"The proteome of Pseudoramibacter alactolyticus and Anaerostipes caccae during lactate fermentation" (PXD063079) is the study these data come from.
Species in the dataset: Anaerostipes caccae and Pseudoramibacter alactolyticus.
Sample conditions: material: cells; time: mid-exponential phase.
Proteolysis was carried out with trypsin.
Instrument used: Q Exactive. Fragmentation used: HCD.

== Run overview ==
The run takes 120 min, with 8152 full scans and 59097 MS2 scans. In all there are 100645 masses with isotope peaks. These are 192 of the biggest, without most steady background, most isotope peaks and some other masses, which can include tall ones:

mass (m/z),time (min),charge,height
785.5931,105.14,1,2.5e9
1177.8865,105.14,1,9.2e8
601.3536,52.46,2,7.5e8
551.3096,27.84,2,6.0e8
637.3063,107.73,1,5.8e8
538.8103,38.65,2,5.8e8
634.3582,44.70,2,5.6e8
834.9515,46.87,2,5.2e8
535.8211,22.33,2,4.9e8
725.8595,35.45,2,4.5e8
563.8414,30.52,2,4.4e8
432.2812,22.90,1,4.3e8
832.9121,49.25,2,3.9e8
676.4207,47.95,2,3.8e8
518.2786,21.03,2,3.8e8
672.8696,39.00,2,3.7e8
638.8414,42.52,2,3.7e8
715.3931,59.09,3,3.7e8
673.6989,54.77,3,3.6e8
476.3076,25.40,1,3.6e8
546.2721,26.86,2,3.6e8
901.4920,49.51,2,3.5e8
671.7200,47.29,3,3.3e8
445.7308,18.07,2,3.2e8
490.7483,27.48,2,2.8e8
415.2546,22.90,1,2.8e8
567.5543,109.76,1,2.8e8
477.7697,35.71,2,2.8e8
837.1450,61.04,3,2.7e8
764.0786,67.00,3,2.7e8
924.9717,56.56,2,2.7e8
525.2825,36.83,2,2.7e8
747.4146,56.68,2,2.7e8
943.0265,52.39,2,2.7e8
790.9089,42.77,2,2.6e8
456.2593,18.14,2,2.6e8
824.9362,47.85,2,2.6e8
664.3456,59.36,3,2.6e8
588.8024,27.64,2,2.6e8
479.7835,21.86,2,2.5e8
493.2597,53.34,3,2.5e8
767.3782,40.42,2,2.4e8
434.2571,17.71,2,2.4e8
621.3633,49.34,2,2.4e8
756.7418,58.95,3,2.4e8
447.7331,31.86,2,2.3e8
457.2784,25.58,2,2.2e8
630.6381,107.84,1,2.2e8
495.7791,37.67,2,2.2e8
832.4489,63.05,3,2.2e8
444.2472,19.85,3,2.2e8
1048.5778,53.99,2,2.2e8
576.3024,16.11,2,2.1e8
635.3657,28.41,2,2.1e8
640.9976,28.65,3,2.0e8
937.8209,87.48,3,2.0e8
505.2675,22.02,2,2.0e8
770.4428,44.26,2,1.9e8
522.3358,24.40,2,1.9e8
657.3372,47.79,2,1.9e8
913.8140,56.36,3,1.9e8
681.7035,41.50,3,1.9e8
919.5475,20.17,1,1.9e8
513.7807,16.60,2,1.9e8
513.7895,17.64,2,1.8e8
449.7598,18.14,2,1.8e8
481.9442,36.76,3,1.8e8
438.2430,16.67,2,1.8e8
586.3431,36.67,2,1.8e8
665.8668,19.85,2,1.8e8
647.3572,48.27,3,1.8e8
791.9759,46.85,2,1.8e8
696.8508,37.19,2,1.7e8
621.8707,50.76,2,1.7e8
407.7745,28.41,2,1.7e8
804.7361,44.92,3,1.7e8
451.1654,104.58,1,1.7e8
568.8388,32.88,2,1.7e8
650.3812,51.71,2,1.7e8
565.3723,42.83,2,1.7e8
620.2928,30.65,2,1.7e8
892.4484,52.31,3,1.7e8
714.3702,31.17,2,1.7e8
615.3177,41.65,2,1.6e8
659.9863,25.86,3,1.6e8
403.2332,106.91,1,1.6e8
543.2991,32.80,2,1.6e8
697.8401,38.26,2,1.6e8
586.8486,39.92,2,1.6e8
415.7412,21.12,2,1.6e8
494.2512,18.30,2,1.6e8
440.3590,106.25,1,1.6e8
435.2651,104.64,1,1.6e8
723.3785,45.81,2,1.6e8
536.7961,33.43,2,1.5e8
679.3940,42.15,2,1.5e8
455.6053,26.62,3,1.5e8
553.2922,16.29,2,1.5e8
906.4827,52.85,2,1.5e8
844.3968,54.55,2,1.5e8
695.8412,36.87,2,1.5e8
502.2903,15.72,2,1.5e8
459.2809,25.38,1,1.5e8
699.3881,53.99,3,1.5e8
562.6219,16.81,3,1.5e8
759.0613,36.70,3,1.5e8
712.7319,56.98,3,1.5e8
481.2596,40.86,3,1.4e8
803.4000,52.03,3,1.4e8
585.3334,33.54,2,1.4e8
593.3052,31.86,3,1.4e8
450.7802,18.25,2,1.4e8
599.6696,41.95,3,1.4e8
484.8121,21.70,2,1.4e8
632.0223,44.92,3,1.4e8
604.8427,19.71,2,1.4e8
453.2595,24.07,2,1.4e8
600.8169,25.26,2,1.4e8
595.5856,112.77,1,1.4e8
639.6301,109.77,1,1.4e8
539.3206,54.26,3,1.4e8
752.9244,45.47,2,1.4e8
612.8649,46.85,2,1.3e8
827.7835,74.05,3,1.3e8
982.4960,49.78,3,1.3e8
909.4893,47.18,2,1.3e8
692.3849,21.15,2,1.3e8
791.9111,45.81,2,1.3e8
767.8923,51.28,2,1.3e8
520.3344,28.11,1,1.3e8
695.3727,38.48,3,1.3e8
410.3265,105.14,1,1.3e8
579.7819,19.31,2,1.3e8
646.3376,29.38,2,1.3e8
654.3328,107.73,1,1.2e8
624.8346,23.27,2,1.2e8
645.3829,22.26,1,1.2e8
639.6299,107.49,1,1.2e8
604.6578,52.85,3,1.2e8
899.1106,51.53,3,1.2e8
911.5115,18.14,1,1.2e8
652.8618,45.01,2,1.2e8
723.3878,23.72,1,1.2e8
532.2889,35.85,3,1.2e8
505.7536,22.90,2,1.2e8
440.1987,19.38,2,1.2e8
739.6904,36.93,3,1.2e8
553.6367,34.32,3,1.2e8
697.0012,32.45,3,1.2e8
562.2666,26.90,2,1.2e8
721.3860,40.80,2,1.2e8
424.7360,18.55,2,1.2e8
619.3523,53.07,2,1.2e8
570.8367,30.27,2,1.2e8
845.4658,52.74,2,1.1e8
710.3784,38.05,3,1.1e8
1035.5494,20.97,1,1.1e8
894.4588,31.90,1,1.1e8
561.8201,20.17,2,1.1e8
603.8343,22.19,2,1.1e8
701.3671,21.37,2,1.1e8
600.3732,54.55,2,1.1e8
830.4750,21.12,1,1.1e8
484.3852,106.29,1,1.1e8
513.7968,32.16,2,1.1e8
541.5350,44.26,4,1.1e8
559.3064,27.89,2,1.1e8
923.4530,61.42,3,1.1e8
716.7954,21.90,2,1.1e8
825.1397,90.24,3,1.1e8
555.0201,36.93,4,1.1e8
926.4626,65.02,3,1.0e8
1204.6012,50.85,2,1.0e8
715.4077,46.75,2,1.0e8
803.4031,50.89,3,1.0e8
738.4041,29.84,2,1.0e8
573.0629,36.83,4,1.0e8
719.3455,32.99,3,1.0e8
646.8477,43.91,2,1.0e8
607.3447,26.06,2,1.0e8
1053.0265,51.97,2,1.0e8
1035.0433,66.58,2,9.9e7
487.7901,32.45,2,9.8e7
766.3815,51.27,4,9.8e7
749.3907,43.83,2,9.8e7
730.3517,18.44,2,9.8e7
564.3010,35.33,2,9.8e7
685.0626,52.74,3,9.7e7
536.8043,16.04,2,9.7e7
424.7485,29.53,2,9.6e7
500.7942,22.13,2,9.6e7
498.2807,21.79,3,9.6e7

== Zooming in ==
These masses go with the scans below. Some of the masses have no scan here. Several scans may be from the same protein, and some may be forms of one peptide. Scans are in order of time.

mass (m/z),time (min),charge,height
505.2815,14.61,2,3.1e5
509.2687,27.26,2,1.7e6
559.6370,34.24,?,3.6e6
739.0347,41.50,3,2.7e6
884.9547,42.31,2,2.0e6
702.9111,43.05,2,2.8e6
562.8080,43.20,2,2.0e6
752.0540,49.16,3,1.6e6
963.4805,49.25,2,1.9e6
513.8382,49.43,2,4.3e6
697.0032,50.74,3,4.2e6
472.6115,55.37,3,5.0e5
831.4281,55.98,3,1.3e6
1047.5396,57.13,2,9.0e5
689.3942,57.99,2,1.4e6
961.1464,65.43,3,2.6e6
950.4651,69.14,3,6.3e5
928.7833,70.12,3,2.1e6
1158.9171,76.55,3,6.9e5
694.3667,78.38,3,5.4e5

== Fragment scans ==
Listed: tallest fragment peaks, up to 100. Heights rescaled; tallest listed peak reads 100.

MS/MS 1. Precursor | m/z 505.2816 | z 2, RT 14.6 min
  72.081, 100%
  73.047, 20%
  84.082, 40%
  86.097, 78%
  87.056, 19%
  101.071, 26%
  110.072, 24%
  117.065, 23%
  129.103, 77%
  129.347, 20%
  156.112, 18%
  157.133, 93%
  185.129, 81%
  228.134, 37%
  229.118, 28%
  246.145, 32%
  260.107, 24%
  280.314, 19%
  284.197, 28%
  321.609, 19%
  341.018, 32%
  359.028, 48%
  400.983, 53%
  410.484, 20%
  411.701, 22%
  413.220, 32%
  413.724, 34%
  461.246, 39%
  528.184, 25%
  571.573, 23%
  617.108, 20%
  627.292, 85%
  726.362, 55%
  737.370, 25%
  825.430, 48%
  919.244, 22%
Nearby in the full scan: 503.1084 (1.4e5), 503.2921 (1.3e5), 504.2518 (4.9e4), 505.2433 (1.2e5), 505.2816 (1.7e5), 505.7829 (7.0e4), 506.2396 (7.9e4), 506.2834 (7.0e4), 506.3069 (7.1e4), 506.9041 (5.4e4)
Peak assignments: 627.292 y6, 726.362 y7 +V, 825.430 y8 +V, 413.220 y8 2+, 185.129 b2 +AI, 284.197 b3 +V, 461.246 y9-NH3 2+, 157.133 a2, 72.081 imm. V, 86.097 imm. L/I, 87.056 imm. N, 110.072 imm. H, 413.724 y8 2+ isotope
Call: AIVVSNHGGR
ID confidence: highly likely, 90%
Other possibilities: -
Protein: L-lactate oxidase (ANACAC_01459, B0MD16, Anaerostipes caccae)

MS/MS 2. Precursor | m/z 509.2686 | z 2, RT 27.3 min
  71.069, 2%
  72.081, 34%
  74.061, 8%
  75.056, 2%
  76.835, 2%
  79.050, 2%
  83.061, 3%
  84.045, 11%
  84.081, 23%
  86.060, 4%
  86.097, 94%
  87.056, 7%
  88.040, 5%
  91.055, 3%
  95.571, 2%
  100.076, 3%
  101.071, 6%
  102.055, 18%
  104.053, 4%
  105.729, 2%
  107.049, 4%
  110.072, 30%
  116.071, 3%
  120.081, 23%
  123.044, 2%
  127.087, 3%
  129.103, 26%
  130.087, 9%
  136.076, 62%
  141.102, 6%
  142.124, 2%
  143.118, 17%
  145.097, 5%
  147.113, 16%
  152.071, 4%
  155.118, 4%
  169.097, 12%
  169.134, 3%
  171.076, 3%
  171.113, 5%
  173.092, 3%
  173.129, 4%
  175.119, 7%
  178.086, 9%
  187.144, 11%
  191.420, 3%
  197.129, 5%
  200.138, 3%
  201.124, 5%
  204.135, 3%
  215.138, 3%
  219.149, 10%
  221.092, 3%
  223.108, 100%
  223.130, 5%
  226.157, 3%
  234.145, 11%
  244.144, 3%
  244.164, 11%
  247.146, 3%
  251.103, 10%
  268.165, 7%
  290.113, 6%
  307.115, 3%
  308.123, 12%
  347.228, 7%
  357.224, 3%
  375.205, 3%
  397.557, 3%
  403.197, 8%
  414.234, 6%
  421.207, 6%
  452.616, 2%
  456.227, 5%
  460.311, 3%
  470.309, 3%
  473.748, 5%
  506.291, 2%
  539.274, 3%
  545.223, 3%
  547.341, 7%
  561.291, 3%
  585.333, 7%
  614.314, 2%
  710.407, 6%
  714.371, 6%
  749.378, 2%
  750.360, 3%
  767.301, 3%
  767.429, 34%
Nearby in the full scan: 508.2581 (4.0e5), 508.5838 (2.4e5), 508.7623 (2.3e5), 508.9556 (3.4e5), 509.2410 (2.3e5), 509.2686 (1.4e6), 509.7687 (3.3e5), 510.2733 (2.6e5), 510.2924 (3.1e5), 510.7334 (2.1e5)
Peak assignments: 147.113 y1 +K, 234.145 y2 +S, 347.228 y3 +L, 460.311 y4 +L, 547.341 y5 +S, 710.407 y6 +Y, 767.429 y7 +G, 251.103 b2 +SY, 308.123 b3 +G, 129.103 y1-H2O, 130.087 y1-NH3, 290.113 b3-H2O, 223.108 a2, 173.129 int. SL-CO, 201.124 int. SL, 221.092 int. YG, 421.207 int. GYSL, 84.081 imm. K-NH3, 86.097 imm. L/I, 136.076 imm. Y
Call: SYGYSLLSK
ID confidence: almost certain, 99%
Other possibilities: -
Protein: HTH OST-type domain-containing protein (ANACAC_01404, B0MCW2, Anaerostipes caccae)

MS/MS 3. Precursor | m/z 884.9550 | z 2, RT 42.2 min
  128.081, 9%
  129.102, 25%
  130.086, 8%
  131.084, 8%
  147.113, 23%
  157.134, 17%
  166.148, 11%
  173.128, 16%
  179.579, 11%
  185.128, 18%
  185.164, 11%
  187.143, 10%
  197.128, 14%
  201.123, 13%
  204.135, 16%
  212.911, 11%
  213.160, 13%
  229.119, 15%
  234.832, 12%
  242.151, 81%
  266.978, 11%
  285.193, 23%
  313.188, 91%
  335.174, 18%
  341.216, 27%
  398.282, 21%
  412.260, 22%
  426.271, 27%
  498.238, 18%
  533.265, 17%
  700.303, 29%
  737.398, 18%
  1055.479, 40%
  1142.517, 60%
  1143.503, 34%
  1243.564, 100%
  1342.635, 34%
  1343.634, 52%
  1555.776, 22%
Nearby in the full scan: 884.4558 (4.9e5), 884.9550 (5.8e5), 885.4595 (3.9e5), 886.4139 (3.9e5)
Peak assignments: none
Call: unidentified

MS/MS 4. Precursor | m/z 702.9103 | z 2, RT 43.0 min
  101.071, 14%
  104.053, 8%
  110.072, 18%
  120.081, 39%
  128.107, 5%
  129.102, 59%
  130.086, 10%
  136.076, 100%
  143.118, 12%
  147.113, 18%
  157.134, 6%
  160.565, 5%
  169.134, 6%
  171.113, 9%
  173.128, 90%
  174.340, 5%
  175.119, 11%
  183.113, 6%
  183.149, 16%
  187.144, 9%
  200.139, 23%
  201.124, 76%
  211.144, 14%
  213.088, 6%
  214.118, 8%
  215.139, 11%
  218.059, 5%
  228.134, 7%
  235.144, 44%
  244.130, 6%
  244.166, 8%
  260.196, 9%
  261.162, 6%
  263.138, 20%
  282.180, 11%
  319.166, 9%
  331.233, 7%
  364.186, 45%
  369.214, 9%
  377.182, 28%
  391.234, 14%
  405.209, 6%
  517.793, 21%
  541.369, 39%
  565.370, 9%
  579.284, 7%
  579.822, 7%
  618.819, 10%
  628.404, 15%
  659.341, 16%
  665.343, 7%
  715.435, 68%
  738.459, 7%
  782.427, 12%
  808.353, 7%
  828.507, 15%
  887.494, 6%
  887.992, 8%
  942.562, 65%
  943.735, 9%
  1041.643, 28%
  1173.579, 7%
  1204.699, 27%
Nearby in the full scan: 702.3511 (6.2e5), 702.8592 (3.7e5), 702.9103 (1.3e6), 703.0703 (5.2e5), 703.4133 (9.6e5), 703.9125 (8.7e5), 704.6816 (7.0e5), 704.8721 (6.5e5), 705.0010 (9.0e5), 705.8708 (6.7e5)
Peak assignments: 147.113 y1 +K, 260.196 y2 +L, 331.233 y3 +A, 541.369 y5 +PI, 628.404 y6 +S, 715.435 y7 +S, 828.507 y8 +I, 942.562 y9 +N, 1041.643 y10 +V, 1204.699 y11 +Y, 201.124 b2 +TV, 364.186 b3 +Y, 129.102 y1-H2O, 130.086 y1-NH3, 183.113 b2-H2O, 173.128 a2, 183.149 int. PI-CO, 200.139 int. NI-CO, 211.144 int. PI, 214.118 int. VN, 228.134 int. NI, 235.144 int. VY-CO, 263.138 int. VY, 282.180 int. PIA, 369.214 int. SPIA, 377.182 int. YVN, 136.076 imm. Y
Call: TVYVNISSPIALK
ID confidence: almost certain, 99%
Other possibilities: -
Protein: 2-isopropylmalate synthase (leuA, B0MIX5, Anaerostipes caccae)

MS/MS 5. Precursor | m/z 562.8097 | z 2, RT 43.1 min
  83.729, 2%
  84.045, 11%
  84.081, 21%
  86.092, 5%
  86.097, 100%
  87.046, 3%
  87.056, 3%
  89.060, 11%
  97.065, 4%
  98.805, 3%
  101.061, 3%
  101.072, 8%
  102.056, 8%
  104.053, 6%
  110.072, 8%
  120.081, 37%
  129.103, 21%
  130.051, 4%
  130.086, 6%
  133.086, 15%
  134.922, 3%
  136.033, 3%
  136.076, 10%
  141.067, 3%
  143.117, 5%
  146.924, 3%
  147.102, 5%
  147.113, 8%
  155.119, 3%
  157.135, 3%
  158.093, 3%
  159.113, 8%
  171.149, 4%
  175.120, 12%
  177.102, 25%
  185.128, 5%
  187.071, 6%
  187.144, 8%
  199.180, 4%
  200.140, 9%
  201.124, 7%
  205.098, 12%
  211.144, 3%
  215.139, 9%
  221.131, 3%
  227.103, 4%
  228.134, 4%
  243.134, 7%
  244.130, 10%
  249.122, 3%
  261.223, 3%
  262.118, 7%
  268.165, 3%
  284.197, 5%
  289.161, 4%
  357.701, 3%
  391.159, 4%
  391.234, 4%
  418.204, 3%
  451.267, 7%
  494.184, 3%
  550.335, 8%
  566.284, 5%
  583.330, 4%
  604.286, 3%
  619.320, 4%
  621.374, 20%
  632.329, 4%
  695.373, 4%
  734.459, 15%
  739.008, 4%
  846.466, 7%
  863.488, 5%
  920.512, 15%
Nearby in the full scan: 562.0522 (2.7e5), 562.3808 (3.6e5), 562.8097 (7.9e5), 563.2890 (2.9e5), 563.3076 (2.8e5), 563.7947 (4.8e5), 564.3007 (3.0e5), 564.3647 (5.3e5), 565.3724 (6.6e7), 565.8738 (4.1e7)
Peak assignments: 175.120 y1 +R, 451.267 y3 +LY, 550.335 y4 +V, 621.374 y5 +A, 734.459 y6 +I, 863.488 y7 +E, 920.512 y8 +G, 205.098 b2 +GF, 262.118 b3 +G, 391.159 b4 +E, 158.093 y1-NH3, 846.466 y7-NH3, 177.102 a2, 157.135 int. IA-CO, 185.128 int. IA, 187.071 int. GE, 215.139 int. EI-CO, 243.134 int. EI, 284.197 int. IAV, 84.045 imm. E-H2O, 86.097 imm. L/I, 102.056 imm. E, 120.081 imm. F, 136.076 imm. Y
Call: GFGEIAVLYR
ID confidence: almost certain, 99%
Other possibilities: -
Protein: DNA 3'-5' helicase (ANACAC_01473, B0MD30, Anaerostipes caccae)

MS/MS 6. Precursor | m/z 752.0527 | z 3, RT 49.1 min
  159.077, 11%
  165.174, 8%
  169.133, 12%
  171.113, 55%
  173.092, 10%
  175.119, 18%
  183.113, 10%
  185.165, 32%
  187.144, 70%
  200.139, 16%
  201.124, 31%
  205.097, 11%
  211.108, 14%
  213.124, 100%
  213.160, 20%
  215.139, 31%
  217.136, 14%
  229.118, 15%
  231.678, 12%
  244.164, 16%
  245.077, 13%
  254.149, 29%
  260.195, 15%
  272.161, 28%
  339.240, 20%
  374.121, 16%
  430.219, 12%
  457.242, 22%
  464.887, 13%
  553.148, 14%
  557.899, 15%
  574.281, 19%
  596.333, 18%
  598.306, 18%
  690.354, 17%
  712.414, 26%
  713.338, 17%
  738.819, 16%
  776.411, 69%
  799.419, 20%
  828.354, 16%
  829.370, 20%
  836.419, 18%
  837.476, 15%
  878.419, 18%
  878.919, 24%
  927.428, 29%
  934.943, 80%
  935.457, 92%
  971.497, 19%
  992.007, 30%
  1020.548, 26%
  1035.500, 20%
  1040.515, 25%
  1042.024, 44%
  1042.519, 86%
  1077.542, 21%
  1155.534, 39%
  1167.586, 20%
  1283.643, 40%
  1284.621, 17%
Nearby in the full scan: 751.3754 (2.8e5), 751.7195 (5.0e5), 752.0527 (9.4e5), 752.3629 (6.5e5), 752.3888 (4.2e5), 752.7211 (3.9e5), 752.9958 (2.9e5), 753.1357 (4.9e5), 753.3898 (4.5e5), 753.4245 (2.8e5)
Peak assignments: 598.306 y4, 713.338 y5 +D, 828.354 y6 +D, 927.428 y7 +V, 1040.515 y8 +I, 1155.534 y9 +D, 1283.643 y10 +K, 878.419 y14 2+, 934.943 y15 2+ +I, 1042.024 y17 2+ +TI, 1077.542 y18 2+ +A, 171.113 b2 +VA, 272.161 b3 +T, 254.149 b3-H2O, 244.164 a3, 374.121 int. DEE, 878.919 y14 2+ isotope, 1042.519 y17 2+ isotope
Call: VATIIDEEVKDIVDDC(+57.02)YKK selected as M+1
ID confidence: almost certain, 99%
Other possibilities: -
Protein: ATP-dependent zinc metalloprotease FtsH (ftsH, B0MEQ7, Anaerostipes caccae)

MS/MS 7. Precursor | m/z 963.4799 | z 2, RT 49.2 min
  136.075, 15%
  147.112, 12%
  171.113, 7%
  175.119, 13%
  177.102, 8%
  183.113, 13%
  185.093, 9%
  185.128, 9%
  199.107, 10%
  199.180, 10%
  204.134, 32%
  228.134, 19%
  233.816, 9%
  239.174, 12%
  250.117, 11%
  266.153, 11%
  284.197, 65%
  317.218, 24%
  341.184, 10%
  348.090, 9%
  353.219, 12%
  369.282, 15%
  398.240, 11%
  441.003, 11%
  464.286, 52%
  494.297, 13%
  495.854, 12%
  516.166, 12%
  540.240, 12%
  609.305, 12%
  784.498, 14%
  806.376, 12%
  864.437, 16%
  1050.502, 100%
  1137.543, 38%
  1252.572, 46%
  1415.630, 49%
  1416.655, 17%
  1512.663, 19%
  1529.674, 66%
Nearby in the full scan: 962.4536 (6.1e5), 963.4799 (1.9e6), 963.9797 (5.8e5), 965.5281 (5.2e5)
Peak assignments: 147.112 y1 +K, 204.134 y2 +G, 317.218 y3 +L, 464.286 y4 +F, 864.437 y8, 1050.502 y10 +GE, 1137.543 y11 +S, 1252.572 y12 +D, 1415.630 y13 +Y, 1529.674 y14 +N, 171.113 b2 +LG, 284.197 b3 +L, 1512.663 y14-NH3, 494.297 b5-NH3, 228.134 int. IN, 398.240 int. GLIN, 136.075 imm. Y
Call: LGLINYDSGEGDEVFLGK
ID confidence: almost certain, 99%
Other possibilities: -
Protein: ATP-dependent zinc metalloprotease FtsH (ftsH, B0MEQ7, Anaerostipes caccae)

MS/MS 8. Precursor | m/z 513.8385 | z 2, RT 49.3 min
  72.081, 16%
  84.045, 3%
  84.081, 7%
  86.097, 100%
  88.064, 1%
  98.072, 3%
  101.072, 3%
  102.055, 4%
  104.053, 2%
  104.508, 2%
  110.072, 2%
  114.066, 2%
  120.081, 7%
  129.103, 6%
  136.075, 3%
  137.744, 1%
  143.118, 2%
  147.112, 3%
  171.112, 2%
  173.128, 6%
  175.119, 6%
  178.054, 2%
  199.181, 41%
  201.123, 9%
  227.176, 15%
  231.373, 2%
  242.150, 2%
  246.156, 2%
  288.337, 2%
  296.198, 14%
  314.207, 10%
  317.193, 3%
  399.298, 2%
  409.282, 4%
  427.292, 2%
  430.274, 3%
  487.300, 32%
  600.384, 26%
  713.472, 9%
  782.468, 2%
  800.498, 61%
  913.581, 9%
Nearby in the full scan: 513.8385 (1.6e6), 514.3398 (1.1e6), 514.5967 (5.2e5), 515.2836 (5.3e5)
Peak assignments: 175.119 y1 +R, 246.156 y2 +A, 317.193 y3 +A, 430.274 y4 +L, 487.300 y5 +G, 600.384 y6 +L, 713.472 y7 +L, 800.498 y8 +S, 913.581 y9 +L, 227.176 b2 +IL, 314.207 b3 +S, 427.292 b4 +L, 296.198 b3-H2O, 409.282 b4-H2O, 199.181 a2, 399.298 a4, 143.118 int. LG-CO, 171.112 int. LG, 173.128 int. LS-CO, 201.123 int. LS, 242.150 int. GLA, 86.097 imm. L/I
Call: ILSLLGLAAR
ID confidence: almost certain, 99%
Other possibilities: -
Protein: Ribosomal protein L7Ae (ANACAC_01468, B0MD25, Anaerostipes caccae)

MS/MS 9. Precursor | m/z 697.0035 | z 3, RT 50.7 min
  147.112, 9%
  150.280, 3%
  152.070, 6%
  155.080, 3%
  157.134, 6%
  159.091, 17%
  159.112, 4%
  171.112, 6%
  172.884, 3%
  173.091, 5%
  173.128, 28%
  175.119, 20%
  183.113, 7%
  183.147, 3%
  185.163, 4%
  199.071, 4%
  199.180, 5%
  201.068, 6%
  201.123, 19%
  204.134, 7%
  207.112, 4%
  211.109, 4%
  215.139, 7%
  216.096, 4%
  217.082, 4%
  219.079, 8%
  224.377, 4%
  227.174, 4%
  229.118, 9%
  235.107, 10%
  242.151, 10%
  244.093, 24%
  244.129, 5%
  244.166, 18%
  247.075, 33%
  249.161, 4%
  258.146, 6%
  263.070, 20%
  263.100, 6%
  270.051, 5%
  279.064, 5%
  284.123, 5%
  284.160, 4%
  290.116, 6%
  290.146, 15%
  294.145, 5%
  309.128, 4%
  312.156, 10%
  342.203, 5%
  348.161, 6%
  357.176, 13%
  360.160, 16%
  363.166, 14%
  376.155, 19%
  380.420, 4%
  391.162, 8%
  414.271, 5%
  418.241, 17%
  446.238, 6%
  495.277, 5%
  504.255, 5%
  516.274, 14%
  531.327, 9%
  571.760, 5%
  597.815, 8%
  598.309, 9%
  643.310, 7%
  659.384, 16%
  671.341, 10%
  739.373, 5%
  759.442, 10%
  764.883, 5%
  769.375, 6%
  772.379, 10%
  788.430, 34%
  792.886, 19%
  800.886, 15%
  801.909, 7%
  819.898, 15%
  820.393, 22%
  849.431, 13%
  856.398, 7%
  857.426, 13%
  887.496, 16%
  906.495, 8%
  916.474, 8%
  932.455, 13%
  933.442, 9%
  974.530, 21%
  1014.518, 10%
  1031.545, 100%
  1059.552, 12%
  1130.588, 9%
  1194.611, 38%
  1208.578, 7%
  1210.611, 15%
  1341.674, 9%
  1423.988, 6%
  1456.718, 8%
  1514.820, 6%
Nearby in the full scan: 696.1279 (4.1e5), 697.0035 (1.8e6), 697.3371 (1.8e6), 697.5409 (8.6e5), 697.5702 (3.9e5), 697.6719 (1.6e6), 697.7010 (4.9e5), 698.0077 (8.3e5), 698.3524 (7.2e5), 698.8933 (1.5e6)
Peak assignments: none
Call: not identified

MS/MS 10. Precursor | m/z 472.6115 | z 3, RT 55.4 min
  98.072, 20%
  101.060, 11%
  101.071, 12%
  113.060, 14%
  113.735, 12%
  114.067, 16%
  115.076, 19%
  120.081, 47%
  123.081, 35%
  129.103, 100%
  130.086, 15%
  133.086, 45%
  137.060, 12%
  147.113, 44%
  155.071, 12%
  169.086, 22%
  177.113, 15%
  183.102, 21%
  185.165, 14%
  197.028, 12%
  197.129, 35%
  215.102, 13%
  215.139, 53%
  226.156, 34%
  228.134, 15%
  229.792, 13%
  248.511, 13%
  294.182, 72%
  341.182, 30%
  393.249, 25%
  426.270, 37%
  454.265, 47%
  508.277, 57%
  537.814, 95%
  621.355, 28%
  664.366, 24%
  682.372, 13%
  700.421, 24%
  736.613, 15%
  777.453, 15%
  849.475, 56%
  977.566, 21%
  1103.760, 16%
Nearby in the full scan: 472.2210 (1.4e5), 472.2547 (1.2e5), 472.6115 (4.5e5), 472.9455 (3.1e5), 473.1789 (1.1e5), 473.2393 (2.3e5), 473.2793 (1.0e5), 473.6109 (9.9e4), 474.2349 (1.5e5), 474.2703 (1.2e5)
Peak assignments: 147.113 y1 +K, 294.182 y2 +F, 393.249 y3 +V, 197.129 y3 2+, 508.277 y4 +D, 621.355 y5 +L, 849.475 y7 +DI, 977.566 y8 +K, 537.814 y9 2+ +P, 682.372 b6, 129.103 y1-H2O, 130.086 y1-NH3, 664.366 b6-H2O, 777.453 b7-H2O, 215.139 a2, 215.102 int. DV, 226.156 int. PK, 341.182 int. PKD, 454.265 int. PKDI, 120.081 imm. F
Call: ELVPKDILDVFK
ID confidence: almost certain, 99%
Other possibilities: -
Protein: 2-isopropylmalate synthase (leuA, B0MIX5, Anaerostipes caccae)

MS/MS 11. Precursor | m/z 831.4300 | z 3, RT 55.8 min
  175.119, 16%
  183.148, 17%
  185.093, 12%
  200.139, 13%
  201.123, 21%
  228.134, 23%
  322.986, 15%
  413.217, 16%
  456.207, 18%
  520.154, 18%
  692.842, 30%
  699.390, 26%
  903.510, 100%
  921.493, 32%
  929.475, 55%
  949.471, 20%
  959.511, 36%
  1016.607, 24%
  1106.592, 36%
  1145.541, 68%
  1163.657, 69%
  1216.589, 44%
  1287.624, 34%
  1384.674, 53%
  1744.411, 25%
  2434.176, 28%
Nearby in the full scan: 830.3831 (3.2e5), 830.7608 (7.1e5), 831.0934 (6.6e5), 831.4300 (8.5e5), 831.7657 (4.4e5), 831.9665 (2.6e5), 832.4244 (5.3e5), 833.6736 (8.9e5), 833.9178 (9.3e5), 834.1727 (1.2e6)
Peak assignments: 175.119 y1 +R, 699.390 y5, 929.475 y7 +TE, 1145.541 y9 +SE, 1216.589 y10 +A, 1287.624 y11 +A, 1384.674 y12 +P, 692.842 y12 2+, 959.511 b9, 1106.592 b10 +F, 456.207 int. PAASE
Call: VGFKEIEVGFPAASETEYTFLR selected as M+2
ID confidence: highly likely, 90%
Other possibilities: -
Protein: 2-isopropylmalate synthase (leuA, B0MIX5, Anaerostipes caccae)

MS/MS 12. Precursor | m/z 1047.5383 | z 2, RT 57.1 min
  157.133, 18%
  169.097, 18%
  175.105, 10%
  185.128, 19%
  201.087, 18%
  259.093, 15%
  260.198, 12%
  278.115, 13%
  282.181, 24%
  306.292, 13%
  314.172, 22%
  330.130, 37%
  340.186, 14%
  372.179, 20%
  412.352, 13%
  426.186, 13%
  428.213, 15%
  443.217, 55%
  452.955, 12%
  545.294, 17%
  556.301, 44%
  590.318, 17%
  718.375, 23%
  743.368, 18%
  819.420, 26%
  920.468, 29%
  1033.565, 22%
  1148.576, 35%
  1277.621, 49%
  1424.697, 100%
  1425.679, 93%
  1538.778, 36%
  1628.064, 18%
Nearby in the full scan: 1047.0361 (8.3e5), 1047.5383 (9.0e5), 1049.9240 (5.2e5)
Peak assignments: 260.198 y2 +IK, 590.318 y5 +SQD, 718.375 y7 +GA, 819.420 y8 +T, 920.468 y9 +T, 1033.565 y10 +I, 1148.576 y11 +D, 1277.621 y12 +E, 1424.697 y13 +F, 185.128 b2 +IA, 314.172 b3 +E, 443.217 b4 +E, 556.301 b5 +L, 157.133 a2, 201.087 int. AE, 259.093 int. EE, 330.130 int. AEE, 372.179 int. EEL
Call: IAEELIFEDITTGASQDIK selected as M+1
ID confidence: almost certain, 99%
Other possibilities: -
Protein: ATP-dependent zinc metalloprotease FtsH (ftsH, B0MEQ7, Anaerostipes caccae)

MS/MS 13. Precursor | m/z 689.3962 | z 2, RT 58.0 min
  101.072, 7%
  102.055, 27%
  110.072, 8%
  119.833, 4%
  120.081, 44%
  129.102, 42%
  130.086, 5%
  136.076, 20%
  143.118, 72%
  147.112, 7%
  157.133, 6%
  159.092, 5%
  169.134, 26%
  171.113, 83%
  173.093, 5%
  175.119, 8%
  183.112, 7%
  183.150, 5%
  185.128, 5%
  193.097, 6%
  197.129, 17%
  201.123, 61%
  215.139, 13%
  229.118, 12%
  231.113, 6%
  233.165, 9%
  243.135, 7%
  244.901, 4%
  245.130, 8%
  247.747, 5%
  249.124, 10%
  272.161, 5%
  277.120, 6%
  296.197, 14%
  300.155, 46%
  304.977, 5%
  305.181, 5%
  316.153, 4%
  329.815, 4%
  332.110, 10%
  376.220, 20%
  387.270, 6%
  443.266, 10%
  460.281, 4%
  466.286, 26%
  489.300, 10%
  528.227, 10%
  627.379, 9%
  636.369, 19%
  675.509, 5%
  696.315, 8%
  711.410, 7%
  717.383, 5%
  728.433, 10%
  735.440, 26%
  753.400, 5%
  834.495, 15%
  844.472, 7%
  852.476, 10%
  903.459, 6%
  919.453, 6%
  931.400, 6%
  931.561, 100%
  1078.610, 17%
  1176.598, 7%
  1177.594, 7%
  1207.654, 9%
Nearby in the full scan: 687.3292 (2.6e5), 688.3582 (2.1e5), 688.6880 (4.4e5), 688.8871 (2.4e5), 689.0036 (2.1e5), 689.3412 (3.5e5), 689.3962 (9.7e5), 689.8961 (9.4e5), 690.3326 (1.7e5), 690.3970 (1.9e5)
Peak assignments: 147.112 y1 +K, 305.181 y3 +GT, 376.220 y4 +A, 489.300 y5 +I, 636.369 y6 +F, 735.440 y7 +V, 834.495 y8 +V, 931.561 y9 +P, 466.286 y9 2+, 1078.610 y10 +F, 1207.654 y11 +E, 171.113 b2 +GL, 300.155 b3 +E, 129.102 y1-H2O, 130.086 y1-NH3, 143.118 a2, 272.161 a3, 157.133 int. IA-CO, 169.134 int. PV-CO, 185.128 int. IA, 197.129 int. PV, 215.139 int. LE-CO, 243.135 int. LE, 245.130 int. FP, 249.124 int. EF-CO, 277.120 int. EF, 296.197 int. PVV, 443.266 int. FPVV, 102.055 imm. E, 120.081 imm. F
Call: GLEFPVVFIAGTK
ID confidence: almost certain, 99%
Other possibilities: -
Protein: DNA 3'-5' helicase (ANACAC_01473, B0MD30, Anaerostipes caccae)

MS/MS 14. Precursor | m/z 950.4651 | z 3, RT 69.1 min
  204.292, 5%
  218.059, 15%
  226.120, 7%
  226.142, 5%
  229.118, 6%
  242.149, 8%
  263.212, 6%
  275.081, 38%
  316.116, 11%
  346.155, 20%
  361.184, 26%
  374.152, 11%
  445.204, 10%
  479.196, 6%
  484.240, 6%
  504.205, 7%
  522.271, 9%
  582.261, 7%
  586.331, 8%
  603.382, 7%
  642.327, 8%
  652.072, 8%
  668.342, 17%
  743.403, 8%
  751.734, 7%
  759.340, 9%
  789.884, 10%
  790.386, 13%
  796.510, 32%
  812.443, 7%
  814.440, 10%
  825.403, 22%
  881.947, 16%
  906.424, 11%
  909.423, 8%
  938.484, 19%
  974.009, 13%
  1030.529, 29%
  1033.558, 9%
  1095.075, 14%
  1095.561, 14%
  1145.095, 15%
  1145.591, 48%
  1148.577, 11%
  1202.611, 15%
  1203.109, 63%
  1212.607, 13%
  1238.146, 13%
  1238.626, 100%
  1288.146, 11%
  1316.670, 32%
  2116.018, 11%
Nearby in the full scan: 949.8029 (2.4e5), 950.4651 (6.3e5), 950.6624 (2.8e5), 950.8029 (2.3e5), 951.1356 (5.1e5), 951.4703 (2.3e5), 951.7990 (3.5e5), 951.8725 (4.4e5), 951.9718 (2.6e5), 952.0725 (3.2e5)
Peak assignments: 361.184 y3 +GER, 668.342 y12 2+, 789.884 y15 2+ +GAD, 825.403 y16 2+ +A, 881.947 y17 2+ +L, 938.484 y18 2+ +L, 974.009 y19 2+ +A, 1030.529 y20 2+ +L, 1095.075 y21 2+ +E, 1145.591 y22 2+ +T, 1203.109 y23 2+ +D, 1238.626 y24 2+ +A, 1288.146 y25 2+ +V, 1316.670 y26 2+ +G, 218.059 b2 +GC(+57.02), 275.081 b3 +G, 374.152 b4 +V, 346.155 a4, 229.118 int. VE, 790.386 y15 2+ isotope
Call: GC(+57.02)GVADTELALLAGADRVEGTLFGN(+0.98)GER
ID confidence: highly likely, 95%
Other possibilities: -
Protein: 2-isopropylmalate synthase (leuA, B0MIX5, Anaerostipes caccae)

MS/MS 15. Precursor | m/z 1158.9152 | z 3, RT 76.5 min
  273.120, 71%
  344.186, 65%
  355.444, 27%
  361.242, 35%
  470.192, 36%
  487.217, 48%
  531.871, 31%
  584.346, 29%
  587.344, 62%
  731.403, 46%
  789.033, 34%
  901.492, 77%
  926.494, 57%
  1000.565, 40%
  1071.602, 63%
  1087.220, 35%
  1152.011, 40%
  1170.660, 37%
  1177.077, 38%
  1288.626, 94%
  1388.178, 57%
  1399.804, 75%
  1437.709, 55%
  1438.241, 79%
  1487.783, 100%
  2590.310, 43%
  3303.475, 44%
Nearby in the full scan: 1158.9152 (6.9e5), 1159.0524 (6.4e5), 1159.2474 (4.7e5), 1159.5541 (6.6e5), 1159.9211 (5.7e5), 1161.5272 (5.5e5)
Peak assignments: 361.242 y3 +LTK, 587.344 y5 +PE, 901.492 y8 +SNL, 1487.783 y13, 1388.178 y25 2+, 1437.709 y26 2+ +V, 273.120 b3 +TGN, 487.217 b5 +VD, 470.192 b5-NH3
Call: TGNVDIVTVALNMYSHGVDPNLDFSNLPELTK selected as M+1
ID confidence: highly likely, 85%
Other possibilities: -
Protein: 2-isopropylmalate synthase (leuA, B0MIX5, Anaerostipes caccae)

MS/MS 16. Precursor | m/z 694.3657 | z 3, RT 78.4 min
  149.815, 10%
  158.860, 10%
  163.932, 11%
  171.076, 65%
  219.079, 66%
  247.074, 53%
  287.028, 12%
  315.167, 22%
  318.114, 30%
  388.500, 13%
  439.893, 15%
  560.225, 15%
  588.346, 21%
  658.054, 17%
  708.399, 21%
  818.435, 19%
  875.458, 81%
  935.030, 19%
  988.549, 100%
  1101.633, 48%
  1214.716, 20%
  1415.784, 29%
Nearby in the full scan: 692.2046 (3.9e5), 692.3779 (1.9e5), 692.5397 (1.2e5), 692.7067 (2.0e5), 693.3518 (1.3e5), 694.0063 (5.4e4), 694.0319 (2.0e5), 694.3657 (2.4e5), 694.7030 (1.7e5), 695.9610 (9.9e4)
Peak assignments: 588.346 y5, 818.435 y7 +TE, 875.458 y8 +G, 988.549 y9 +L, 1101.633 y10 +L, 1214.716 y11 +L, 1415.784 y13 +SN, 708.399 y13 2+, 247.074 b2 +DM, 318.114 b3 +A, 219.079 a2, 315.167 int. LSN
Call: DMASFLSNLLLGTEGDIKR selected as M+1
ID confidence: almost certain, 99%
Other possibilities: -
Protein: DNA 3'-5' helicase (ANACAC_01473, B0MD30, Anaerostipes caccae)

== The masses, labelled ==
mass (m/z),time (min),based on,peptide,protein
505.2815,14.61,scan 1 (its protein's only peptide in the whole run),AIVVSNHGGR,L-lactate oxidase (B0MD16) (rests on one peptide)
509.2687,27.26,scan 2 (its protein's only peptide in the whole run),SYGYSLLSK,HTH OST-type domain-containing protein (B0MCW2) (rests on one peptide)
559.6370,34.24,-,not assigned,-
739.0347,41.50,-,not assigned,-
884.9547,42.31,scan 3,not assigned,-
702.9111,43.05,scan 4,TVYVNISSPIALK,leuA
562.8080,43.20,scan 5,GFGEIAVLYR,DNA 3'-5' helicase (B0MD30)
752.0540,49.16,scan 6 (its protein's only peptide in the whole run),VATIIDEEVKDIVDDC(+57.02)YKK selected as M+1,ftsH (rests on one peptide)
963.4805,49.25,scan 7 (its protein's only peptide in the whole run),LGLINYDSGEGDEVFLGK,ftsH (rests on one peptide)
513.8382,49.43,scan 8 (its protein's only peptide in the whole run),ILSLLGLAAR,Ribosomal protein L7Ae (B0MD25) (rests on one peptide)
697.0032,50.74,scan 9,not assigned,-
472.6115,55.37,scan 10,ELVPKDILDVFK,leuA
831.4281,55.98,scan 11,VGFKEIEVGFPAASETEYTFLR selected as M+2,leuA
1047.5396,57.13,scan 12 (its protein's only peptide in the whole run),IAEELIFEDITTGASQDIK selected as M+1,ftsH (rests on one peptide)
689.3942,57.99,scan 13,GLEFPVVFIAGTK,DNA 3'-5' helicase (B0MD30)
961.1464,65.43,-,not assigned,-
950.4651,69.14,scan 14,GC(+57.02)GVADTELALLAGADRVEGTLFGN(+0.98)GER,leuA
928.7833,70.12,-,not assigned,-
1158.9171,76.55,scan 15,TGNVDIVTVALNMYSHGVDPNLDFSNLPELTK selected as M+1,leuA
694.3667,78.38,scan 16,DMASFLSNLLLGTEGDIKR selected as M+1,DNA 3'-5' helicase (B0MD30)

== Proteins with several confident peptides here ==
- Scans 4, 10, 11, 14 and 15: 5 peptides of 2-isopropylmalate synthase (leuA, B0MIX5, Anaerostipes caccae). These scans cover residues 70-91, 255-314 and 428-452 of its 558 residues.
- Scans 5, 13 and 16: 3 peptides of DNA 3'-5' helicase (ANACAC_01473, B0MD30, Anaerostipes caccae). These scans cover residues 790-799, 908-926 and 947-959 of its 1032 residues.
- Scans 6, 7 and 12: 3 peptides of ATP-dependent zinc metalloprotease FtsH (ftsH, B0MEQ7, Anaerostipes caccae). These scans cover residues 460-478, 497-514 and 526-544 of its 583 residues.